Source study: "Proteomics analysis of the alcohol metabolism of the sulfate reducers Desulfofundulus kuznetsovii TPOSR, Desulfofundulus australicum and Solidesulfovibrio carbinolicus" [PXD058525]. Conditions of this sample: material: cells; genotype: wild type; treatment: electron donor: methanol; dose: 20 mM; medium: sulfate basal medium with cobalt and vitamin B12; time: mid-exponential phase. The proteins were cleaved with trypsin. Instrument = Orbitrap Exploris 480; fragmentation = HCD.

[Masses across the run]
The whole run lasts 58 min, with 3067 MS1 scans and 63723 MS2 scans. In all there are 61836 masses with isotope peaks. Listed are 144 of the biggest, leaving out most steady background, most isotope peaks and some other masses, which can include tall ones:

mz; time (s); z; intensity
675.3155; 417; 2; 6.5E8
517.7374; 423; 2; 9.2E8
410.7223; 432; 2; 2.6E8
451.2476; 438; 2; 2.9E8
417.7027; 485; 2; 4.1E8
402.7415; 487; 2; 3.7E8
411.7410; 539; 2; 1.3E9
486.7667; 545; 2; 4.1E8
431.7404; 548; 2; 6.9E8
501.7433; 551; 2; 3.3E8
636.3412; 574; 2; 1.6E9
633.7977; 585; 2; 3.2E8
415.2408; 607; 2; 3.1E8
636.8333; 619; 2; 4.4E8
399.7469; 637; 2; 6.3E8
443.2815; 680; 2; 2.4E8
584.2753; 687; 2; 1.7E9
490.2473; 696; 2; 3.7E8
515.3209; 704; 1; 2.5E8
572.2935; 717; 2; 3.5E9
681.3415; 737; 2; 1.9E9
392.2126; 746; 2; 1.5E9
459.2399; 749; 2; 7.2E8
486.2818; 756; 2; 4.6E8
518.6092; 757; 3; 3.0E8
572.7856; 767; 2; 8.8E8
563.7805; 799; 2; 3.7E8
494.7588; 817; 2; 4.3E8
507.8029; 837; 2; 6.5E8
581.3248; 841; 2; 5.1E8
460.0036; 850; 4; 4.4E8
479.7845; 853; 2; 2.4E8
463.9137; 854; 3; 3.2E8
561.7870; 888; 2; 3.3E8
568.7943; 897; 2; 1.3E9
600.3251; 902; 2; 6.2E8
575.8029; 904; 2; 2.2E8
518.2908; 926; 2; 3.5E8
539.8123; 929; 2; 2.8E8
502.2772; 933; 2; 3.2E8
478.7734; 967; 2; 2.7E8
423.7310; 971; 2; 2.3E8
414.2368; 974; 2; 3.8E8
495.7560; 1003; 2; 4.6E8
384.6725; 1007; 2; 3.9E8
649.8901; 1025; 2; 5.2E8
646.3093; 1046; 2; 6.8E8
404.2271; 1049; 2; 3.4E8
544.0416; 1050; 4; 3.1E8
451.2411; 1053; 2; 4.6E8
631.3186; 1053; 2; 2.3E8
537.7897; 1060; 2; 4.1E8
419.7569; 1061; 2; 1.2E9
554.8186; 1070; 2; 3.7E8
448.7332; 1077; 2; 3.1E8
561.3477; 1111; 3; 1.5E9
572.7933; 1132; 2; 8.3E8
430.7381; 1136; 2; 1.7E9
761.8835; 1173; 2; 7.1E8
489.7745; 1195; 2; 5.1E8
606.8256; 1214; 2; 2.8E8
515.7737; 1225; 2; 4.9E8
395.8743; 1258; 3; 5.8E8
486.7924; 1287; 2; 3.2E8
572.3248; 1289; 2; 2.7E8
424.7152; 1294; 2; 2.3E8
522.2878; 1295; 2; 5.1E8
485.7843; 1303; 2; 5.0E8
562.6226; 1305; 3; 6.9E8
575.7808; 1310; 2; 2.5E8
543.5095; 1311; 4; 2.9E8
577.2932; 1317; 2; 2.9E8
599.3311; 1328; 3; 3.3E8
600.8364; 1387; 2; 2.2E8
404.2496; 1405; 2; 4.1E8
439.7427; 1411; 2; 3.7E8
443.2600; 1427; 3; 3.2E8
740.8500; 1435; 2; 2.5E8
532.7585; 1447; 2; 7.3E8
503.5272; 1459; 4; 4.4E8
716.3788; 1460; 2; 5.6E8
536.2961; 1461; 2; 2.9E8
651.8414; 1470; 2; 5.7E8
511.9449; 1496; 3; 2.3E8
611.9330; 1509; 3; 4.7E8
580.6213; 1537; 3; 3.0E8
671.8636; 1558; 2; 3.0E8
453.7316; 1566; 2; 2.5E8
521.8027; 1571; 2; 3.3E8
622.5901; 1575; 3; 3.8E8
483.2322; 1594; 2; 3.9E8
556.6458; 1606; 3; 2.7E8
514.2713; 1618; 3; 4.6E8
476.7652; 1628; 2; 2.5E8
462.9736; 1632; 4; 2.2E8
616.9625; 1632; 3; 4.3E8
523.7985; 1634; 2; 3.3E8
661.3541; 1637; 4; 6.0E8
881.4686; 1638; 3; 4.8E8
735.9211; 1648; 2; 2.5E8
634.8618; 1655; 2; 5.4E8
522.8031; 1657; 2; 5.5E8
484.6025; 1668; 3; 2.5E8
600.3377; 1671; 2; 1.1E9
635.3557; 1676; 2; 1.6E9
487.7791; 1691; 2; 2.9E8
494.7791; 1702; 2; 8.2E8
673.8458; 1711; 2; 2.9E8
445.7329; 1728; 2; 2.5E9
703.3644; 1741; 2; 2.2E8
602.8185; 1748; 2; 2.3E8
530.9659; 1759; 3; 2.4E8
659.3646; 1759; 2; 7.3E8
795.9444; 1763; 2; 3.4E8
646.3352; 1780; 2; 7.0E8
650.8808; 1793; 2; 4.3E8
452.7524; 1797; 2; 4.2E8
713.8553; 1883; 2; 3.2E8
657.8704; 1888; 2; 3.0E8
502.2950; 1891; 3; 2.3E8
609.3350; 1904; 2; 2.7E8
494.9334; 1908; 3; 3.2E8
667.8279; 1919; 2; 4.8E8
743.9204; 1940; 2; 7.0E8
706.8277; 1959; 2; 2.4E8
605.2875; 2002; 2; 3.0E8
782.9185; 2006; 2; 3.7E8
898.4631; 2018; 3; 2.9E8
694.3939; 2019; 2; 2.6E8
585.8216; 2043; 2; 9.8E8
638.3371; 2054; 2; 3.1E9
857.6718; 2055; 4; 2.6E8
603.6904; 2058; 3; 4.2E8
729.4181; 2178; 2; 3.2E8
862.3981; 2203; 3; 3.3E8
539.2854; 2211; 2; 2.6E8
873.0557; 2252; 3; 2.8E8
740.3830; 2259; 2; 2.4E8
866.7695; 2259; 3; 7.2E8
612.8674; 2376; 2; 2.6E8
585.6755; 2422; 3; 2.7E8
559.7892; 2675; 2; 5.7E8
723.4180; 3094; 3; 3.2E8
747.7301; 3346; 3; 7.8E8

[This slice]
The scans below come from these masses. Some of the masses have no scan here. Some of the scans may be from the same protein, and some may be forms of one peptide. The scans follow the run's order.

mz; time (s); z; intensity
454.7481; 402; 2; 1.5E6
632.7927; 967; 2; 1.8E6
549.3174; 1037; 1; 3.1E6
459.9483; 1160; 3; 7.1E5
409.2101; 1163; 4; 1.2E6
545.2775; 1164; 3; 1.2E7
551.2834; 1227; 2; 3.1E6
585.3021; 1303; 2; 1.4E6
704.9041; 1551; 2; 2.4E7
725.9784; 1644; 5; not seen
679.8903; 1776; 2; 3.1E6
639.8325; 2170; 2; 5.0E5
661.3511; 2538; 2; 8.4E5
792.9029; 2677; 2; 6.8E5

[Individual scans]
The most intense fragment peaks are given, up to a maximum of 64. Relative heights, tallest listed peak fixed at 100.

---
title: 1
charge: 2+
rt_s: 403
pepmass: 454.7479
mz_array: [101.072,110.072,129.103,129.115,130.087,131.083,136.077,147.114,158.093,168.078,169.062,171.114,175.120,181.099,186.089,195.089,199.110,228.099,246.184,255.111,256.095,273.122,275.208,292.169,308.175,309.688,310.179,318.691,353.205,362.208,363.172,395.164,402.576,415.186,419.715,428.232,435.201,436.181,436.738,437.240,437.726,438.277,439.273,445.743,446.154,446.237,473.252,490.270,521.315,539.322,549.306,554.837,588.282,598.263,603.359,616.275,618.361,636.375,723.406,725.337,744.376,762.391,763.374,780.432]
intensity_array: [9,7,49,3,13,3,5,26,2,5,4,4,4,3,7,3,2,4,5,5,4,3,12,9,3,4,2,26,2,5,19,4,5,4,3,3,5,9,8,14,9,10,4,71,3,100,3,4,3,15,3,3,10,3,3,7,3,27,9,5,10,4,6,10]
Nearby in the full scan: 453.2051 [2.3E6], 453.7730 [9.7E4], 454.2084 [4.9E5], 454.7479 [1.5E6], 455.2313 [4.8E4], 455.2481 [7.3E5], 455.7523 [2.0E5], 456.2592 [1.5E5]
Explained peaks: y1 +K (147.11), y2 +K (275.21), y3 +Y (438.28), y4 +T (539.32), y5 +P (636.38), y5++ (318.69), y6 +S (723.41), y6++ (362.21), y7 +G (780.43), b2 +QG (186.09), b3 +S (273.12), b7 (762.39), y1-H2O (129.10), y1-NH3 (130.09), y4-H2O (521.32), y5-H2O (618.36), y5-H2O++ (309.69), y5-NH3++ (310.18), y6-H2O++ (353.21), b2-H2O (168.08), b2-NH3 (169.06), b3-H2O (255.11), b3-NH3 (256.10), b6-H2O (616.28), b7-H2O (744.38), a1 (101.07), a2 (158.09), parent-H2O++ (445.74), parent-NH3++ (446.24), internal PT-CO (171.11), internal PT-H2O (181.10), internal PT (199.11), internal YK (292.17), internal PTYK (490.27), Y immonium (136.08)
Potential peptides:
* QGSPTYKK	confident, 99%
Protein: dTDP-4-dehydrorhamnose 3,5-epimerase (rfbC, A0A4P6HKZ6, Solidesulfovibrio carbinolicus)

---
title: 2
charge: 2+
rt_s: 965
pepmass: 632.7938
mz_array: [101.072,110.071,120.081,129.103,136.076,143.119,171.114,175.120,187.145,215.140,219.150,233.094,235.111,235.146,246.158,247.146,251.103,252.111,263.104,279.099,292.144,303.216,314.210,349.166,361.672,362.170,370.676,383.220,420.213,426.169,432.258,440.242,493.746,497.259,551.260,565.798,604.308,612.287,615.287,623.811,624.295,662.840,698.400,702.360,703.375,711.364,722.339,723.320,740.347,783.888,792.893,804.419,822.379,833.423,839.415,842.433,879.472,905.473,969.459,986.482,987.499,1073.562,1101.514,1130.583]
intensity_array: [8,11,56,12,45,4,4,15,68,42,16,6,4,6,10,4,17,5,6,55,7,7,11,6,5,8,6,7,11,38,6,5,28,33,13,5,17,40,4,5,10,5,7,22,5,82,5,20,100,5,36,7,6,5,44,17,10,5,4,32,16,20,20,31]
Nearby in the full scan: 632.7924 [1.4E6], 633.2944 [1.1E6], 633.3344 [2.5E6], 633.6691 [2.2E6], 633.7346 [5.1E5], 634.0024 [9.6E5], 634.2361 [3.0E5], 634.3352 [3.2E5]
Explained peaks: y1 +R (175.12), y2 +A (246.16), y3 +H (383.22), y4 +N (497.26), y5 +D (612.29), y6 +Q (740.35), y6++ (370.68), y7 +V (839.42), y7++ (420.21), y8 +F (986.48), y8++ (493.75), y9 +D (1101.51), y9++ (551.26), b2 +YD (279.10), b3 +F (426.17), y6-H2O (722.34), y6-NH3 (723.32), y6-H2O++ (361.67), y8-NH3 (969.46), a2 (251.10), internal FV-CO (219.15), internal DF-CO (235.11), internal FV (247.15), internal NH (252.11), internal DF (263.10), internal DFV (362.17), Q immonium (101.07), H immonium (110.07), F immonium (120.08), Y immonium (136.08)
Potential peptides:
* YDFVQDNHAR	confident, 99%
Protein: dTDP-4-dehydrorhamnose 3,5-epimerase (rfbC, A0A4P6HKZ6, Solidesulfovibrio carbinolicus)
Probable co-eluting peptide: TLVYPGHGPATTVGDEKR, 3+, precursor 633.33. Ions: b2 (215.14), y2 (303.22), b3 (314.21), y3 (432.26), y5 (604.31), y6 (703.38), y8 (905.47), y10 (1073.56), y11 (1130.58)

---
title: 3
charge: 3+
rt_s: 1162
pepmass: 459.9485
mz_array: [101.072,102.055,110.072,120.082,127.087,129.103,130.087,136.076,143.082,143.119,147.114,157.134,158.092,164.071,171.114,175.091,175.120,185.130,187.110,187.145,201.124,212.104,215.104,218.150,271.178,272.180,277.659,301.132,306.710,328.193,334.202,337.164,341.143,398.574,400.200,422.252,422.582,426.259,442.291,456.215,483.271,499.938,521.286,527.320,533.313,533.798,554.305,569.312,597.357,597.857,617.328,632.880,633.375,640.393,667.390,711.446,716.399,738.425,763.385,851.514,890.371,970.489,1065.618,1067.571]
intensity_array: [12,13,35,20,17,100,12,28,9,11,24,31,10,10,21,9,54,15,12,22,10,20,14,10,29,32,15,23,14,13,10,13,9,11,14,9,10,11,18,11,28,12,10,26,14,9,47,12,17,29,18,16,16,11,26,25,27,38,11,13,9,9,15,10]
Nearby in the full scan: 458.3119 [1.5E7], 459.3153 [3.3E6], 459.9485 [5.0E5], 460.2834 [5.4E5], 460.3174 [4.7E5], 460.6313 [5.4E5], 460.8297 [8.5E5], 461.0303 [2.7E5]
Explained peaks: y1 +K (147.11), y2 +A (218.15), y4 +HQ (483.27), y5 +A (554.31), y5++ (277.66), y6 +L (667.39), y6++ (334.20), y7 +A (738.43), y8 +L (851.51), y8++ (426.26), y10 +DV (1065.62), y10++ (533.31), y11++ +K (597.36), y11+++ (398.57), y12++ +A (632.88), y12+++ (422.25), b2 +IA (185.13), b5 +KDV (527.32), b6 +L (640.39), b7 +A (711.45), y1-H2O (129.10), y1-NH3 (130.09), y2-NH3 (201.12), a2 (157.13), internal AHQ (337.16), Q immonium (101.07), H immonium (110.07)
Potential peptides:
* IAKDVLALAHQAK	confident, 99%
Protein: Chemotaxis protein (C3Y92_13255, A0A4P6HLV4, Solidesulfovibrio carbinolicus)

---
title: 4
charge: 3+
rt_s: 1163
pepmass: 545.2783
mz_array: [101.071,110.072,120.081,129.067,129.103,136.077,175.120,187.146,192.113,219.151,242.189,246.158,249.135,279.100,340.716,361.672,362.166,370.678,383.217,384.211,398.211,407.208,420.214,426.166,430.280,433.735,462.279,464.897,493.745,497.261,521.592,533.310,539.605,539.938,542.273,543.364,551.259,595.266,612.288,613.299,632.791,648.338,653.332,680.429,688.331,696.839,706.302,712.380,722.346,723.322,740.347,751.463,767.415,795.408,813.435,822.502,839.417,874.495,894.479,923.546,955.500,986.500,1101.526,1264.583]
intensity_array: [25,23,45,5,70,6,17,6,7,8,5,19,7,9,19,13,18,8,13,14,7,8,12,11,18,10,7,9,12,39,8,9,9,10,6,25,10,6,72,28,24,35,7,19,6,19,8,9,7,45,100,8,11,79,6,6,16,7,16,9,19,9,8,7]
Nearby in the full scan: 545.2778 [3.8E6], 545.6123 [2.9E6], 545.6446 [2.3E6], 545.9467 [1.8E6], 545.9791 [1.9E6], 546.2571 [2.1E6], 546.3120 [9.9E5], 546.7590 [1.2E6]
Against scan 2, the neutral mass is about 369.24 Da heavier. The peaks in common include scan 2's y4, y5, y6, y6++, y7, y7++, y8++ and y9++. Moved by the same mass: scan 2's b2 to 648.34 (b6 here), b3 to 795.41 (b7 here).
Explained peaks: y1 +R (175.12), y2 +A (246.16), y3 +H (383.22), y3++ (192.11), y4 +N (497.26), y4++ (249.14), y5 +D (612.29), y6 +Q (740.35), y6++ (370.68), y7 +V (839.42), y7++ (420.21), y8++ +F (493.75), y9++ +D (551.26), y10 +Y (1264.58), y10++ (632.79), y11++ +K (696.84), y11+++ (464.90), b2 +AG (129.07), b5 +LKY (533.31), b6 +D (648.34), b7 +F (795.41), b7++ (398.21), b8 +V (894.48), y5-NH3 (595.27), y6-H2O (722.35), y6-NH3 (723.32), y6-H2O++ (361.67), y6-NH3++ (362.17), y11-NH3++ (688.33), a2 (101.07), a7 (767.42), parent-NH3+++ (539.61), internal LK (242.19), internal YD (279.10), internal YDF (426.17), H immonium (110.07), F immonium (120.08), Y immonium (136.08), parent-NH3+++ isotope (539.94)
Potential peptides:
* AGLKYDFVQDNHAR	confident, 99%
Protein: dTDP-4-dehydrorhamnose 3,5-epimerase (rfbC, A0A4P6HKZ6, Solidesulfovibrio carbinolicus)
Probable co-eluting peptide: RQGAEAVTAAHLALAR, 3+, precursor 545.65. Ions: y4 (430.28), b5 (542.27), y5 (543.36), y6 (680.43), b7 (712.38), y7 (751.46), y8 (822.50), y9 (923.55), b10 (955.50)

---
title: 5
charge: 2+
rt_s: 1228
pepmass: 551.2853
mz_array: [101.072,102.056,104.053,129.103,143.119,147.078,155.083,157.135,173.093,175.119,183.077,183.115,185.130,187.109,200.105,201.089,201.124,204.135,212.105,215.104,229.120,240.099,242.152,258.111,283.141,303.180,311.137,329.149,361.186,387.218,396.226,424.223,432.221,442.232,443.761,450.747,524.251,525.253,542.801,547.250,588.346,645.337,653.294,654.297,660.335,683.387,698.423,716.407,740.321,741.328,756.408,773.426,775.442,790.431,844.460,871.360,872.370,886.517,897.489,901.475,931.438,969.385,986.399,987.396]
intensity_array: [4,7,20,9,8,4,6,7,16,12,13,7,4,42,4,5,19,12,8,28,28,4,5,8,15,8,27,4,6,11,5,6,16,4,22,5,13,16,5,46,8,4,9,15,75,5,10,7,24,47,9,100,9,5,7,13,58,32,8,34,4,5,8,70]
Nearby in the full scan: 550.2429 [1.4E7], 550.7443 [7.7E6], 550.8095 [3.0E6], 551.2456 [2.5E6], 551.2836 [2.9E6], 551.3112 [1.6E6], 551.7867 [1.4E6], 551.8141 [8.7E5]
Explained peaks: y1 +R (175.12), y3 +AG (303.18), y4 +E (432.22), y5 +D (547.25), y6 +L (660.34), y7 +L (773.43), y7++ (387.22), y8 +A (844.46), y9 +G (901.48), b2 +EA (201.09), b3 +G (258.11), b4 +A (329.15), b5 +L (442.23), b2-H2O (183.08), b3-H2O (240.10), b4-H2O (311.14), b5-H2O (424.22), a1 (102.06), a2 (173.09), internal AGA (200.11), internal GAL (242.15)
Potential peptides:
* EAGALLDEAGR	confident, 99%
Protein: Chemotaxis protein (C3Y92_13255, A0A4P6HLV4, Solidesulfovibrio carbinolicus)
Probable co-eluting peptide: IDMSEYGER, 2+, precursor 550.24. Ions: b2 (229.12), y3 (361.19), y4 (524.25), y5 (653.29), y6 (740.32), y8 (986.40)

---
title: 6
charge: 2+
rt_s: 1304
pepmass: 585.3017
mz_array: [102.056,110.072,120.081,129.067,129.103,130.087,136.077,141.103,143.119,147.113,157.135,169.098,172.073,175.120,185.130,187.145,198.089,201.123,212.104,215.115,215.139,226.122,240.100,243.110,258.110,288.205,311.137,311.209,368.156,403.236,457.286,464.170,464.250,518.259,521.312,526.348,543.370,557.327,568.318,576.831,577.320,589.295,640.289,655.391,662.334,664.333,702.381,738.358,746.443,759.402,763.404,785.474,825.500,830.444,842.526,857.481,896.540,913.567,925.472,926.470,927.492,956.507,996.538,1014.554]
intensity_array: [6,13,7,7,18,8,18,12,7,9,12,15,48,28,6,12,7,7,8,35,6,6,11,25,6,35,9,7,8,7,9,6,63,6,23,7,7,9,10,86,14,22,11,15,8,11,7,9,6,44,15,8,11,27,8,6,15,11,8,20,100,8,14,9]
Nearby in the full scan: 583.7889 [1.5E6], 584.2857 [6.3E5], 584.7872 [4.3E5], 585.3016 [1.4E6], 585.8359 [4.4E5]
Explained peaks: y1 +R (175.12), y2 +I (288.21), y3 +D (403.24), y4 +D (518.26), y5 +A (589.30), y6 +L (702.38), y7 +G (759.40), y8 +A (830.44), y9 +P (927.49), y9++ (464.25), b3 +GGG (172.07), b4 +A (243.11), a4 (215.12), internal GAP (226.12)
Potential peptides:
* GGGAPAGLADDIR	confident, 99%
Protein: Chemotaxis protein (C3Y92_13255, A0A4P6HLV4, Solidesulfovibrio carbinolicus)

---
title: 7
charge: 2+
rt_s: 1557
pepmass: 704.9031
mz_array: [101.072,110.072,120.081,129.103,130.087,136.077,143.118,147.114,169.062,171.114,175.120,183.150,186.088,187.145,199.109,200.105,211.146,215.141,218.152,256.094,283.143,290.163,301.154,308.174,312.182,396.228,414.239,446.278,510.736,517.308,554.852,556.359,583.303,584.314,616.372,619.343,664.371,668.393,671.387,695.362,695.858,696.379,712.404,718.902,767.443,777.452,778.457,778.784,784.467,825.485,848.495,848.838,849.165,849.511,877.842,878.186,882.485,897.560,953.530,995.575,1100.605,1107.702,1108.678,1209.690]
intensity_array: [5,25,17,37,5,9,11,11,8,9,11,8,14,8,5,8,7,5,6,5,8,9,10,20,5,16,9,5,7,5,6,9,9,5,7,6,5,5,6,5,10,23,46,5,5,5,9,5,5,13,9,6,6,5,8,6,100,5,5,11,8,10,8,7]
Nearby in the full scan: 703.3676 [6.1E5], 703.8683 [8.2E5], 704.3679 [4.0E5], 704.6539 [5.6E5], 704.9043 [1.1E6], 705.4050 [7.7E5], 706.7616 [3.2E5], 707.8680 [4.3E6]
Explained peaks: y1 +K (147.11), y2 +A (218.15), y7 (712.40), y8 +L (825.49), y10 +FQ (1100.61), y11++ +H (619.34), b2 +GL (171.11), b3 +H (308.17), b5 +FQ (583.30), b6 +L (696.38), y1-H2O (129.10), y1-NH3 (130.09), b3-H2O (290.16), a2 (143.12), a6 (668.39), internal ATQ-H2O (283.14), internal ATQ (301.15), Q immonium (101.07), H immonium (110.07), F immonium (120.08)
Potential peptides:
* GLHFQLPPATQAK at M+1	probable, 90%
Protein: dTDP-4-dehydrorhamnose 3,5-epimerase (rfbC, A0A4P6HKZ6, Solidesulfovibrio carbinolicus)

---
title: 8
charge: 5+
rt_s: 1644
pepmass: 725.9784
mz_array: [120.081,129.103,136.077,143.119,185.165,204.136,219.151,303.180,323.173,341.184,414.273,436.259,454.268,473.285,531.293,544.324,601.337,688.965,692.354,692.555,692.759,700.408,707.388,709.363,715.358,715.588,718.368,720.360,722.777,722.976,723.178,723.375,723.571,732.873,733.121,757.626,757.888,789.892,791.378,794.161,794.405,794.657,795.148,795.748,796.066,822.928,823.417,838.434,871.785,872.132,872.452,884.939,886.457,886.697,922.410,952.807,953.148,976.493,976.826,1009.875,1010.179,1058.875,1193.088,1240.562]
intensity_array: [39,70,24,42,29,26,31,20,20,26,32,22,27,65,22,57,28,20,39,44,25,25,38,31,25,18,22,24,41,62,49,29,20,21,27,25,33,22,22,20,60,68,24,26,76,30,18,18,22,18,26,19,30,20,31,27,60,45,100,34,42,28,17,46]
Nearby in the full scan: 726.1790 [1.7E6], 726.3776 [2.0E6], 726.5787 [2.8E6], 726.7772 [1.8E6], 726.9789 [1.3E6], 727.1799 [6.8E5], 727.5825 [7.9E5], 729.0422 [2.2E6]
Explained peaks: none made
Potential peptides: unassigned

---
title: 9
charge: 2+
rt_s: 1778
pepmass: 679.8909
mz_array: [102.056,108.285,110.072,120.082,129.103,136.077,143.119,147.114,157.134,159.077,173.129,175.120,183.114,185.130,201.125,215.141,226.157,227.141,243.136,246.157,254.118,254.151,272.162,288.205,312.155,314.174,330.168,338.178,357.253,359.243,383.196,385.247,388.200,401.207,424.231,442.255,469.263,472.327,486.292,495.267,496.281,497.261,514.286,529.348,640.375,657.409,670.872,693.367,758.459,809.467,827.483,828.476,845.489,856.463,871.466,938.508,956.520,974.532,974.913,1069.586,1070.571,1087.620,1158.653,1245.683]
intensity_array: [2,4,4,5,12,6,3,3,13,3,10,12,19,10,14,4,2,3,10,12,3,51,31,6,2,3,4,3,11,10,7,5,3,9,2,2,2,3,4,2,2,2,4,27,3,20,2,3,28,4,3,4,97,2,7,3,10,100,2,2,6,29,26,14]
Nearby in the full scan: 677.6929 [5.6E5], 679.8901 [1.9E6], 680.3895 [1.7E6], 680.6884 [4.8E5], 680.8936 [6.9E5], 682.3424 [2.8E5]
Explained peaks: y1 +R (175.12), y2 +A (246.16), y3 +L (359.24), y4 +L (472.33), y5 +G (529.35), y6 +Q (657.41), y7 +T (758.46), y8 +S (845.49), y9 +E (974.53), y10 +L (1087.62), y11 +A (1158.65), y12 +S (1245.68), b2 +LS (201.13), b3 +A (272.16), b4 +L (385.25), b5 +E (514.29), y6-NH3 (640.38), y8-H2O (827.48), y9-H2O (956.52), b2-H2O (183.11), b3-H2O (254.15), b5-H2O (496.28), a2 (173.13), a4 (357.25), a5 (486.29), internal AL-CO (157.13), internal SA (159.08), internal AL (185.13), internal LE-CO (215.14), internal LE (243.14), internal LES-H2O (312.16), internal ALE (314.17), internal LES (330.17), internal SALE (401.21), E immonium (102.06)
Potential peptides:
* LSALESTQGLLAR	confident, 99%
Protein: Chemotaxis protein (C3Y92_13255, A0A4P6HLV4, Solidesulfovibrio carbinolicus)

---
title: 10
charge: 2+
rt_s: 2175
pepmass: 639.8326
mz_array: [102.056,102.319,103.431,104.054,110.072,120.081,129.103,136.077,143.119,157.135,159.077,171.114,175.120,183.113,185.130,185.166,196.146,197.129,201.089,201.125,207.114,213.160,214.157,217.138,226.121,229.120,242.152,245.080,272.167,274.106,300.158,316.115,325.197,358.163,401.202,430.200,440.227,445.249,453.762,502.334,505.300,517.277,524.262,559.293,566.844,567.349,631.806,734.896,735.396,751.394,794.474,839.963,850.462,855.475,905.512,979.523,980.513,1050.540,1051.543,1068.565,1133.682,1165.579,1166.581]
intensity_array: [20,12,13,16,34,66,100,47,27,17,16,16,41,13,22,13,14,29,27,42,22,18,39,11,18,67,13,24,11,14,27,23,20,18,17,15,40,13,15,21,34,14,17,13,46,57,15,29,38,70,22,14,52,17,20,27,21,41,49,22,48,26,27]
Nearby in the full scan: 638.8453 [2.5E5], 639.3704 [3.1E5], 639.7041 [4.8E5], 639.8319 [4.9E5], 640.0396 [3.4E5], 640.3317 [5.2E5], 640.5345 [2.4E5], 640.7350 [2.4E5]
Explained peaks: y1 +R (175.12), y3 +WY (524.26), y5 +LN (751.39), y6 +V (850.46), y8 +AE (1050.54), y9 +D (1165.58), b2 +LD (229.12), b3 +A (300.16), a2 (201.13), internal DAE (316.12), E immonium (102.06), Y immonium (136.08), y8 isotope (1051.54), y9 isotope (1166.58)
Potential peptides:
* LDAEVLNWYR	confident, 99%
Protein: 3-oxoacyl-ACP synthase (C3Y92_01255, A0A4P6HRS7, Solidesulfovibrio carbinolicus)

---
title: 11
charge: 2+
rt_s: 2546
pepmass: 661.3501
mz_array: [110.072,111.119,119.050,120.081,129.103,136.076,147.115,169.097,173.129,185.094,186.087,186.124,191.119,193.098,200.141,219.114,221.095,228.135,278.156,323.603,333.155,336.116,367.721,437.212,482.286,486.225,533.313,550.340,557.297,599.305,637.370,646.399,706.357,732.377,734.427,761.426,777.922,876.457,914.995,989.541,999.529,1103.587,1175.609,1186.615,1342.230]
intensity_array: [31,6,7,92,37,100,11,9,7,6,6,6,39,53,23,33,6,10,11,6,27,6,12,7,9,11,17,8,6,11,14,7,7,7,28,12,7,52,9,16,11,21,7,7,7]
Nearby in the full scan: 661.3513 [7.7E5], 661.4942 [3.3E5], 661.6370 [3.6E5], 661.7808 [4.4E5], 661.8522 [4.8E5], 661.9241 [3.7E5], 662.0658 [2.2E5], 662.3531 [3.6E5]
Explained peaks: y1 +K (147.12), y2 +M (278.16), y5 +AAL (533.31), y6 +I (646.40), y7 +D (761.43), y8 +D (876.46), y9 +I (989.54), y10 +N (1103.59), b2 +FA (219.11), b3 +N (333.16), y1-H2O (129.10), a2 (191.12), internal NI-CO (200.14), internal NI (228.14), F immonium (120.08)
Potential peptides:
* FANIDDIAALMK	confident, 99%
Protein: 3-oxoacyl-ACP synthase (C3Y92_01255, A0A4P6HRS7, Solidesulfovibrio carbinolicus)

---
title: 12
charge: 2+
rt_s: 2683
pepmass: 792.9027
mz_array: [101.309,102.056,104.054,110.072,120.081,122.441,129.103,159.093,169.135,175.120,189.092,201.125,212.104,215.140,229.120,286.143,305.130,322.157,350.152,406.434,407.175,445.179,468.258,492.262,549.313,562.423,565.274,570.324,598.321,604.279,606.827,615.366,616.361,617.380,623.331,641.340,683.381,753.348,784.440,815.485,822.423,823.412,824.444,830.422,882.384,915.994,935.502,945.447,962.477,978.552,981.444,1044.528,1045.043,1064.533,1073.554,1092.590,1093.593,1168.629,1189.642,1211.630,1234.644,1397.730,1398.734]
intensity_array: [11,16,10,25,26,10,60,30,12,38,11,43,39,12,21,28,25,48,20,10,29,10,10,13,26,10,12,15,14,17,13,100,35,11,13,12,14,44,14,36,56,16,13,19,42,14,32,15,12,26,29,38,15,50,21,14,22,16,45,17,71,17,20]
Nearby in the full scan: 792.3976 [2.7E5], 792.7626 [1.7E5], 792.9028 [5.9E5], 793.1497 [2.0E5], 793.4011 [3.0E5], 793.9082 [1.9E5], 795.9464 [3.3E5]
Explained peaks: y1 +R (175.12), y4 +NFL (549.31), y7 +SAD (822.42), y8 +L (935.50), y8++ (468.26), y9 +E (1064.53), y11 +GI (1234.64), y12 +Y (1397.73), b2 +WY (350.15), b3 +G (407.18), a2 (322.16), E immonium (102.06), F immonium (120.08), W immonium (159.09), y12 isotope (1398.73)
Potential peptides:
* WYGIELSADNFLR at M+1	confident, 99%
Protein: dTDP-4-dehydrorhamnose 3,5-epimerase (rfbC, A0A4P6HKZ6, Solidesulfovibrio carbinolicus)

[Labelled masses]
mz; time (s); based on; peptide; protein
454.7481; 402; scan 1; QGSPTYKK; rfbC
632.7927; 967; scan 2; YDFVQDNHAR; rfbC
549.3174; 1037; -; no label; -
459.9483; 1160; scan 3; IAKDVLALAHQAK; Chemotaxis protein (A0A4P6HLV4)
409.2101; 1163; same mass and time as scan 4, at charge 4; AGLKYDFVQDNHAR; rfbC
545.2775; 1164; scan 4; AGLKYDFVQDNHAR; rfbC
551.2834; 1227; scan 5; EAGALLDEAGR; Chemotaxis protein (A0A4P6HLV4)
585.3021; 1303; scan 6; GGGAPAGLADDIR; Chemotaxis protein (A0A4P6HLV4)
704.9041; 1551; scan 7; GLHFQLPPATQAK at M+1; rfbC
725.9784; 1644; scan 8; no label; -
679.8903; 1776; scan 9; LSALESTQGLLAR; Chemotaxis protein (A0A4P6HLV4)
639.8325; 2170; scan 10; LDAEVLNWYR; 3-oxoacyl-ACP synthase (A0A4P6HRS7)
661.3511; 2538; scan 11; FANIDDIAALMK; 3-oxoacyl-ACP synthase (A0A4P6HRS7)
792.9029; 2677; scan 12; WYGIELSADNFLR at M+1; rfbC

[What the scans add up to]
- Scans 1, 2, 4, 7 and 12: 5 peptides of dTDP-4-dehydrorhamnose 3,5-epimerase (rfbC, A0A4P6HKZ6, Solidesulfovibrio carbinolicus). These scans cover residues 38-51, 60-72 and 90-110 of its 185 residues.
- Scans 3, 5, 6 and 9: 4 peptides of Chemotaxis protein (C3Y92_13255, A0A4P6HLV4, Solidesulfovibrio carbinolicus). These scans cover residues 52-77, 80-92 and 110-120 of its 793 residues.
- Scans 10 and 11: 2 peptides of 3-oxoacyl-ACP synthase (C3Y92_01255, A0A4P6HRS7, Solidesulfovibrio carbinolicus). These scans cover residues 17-28 and 40-49 of its 102 residues.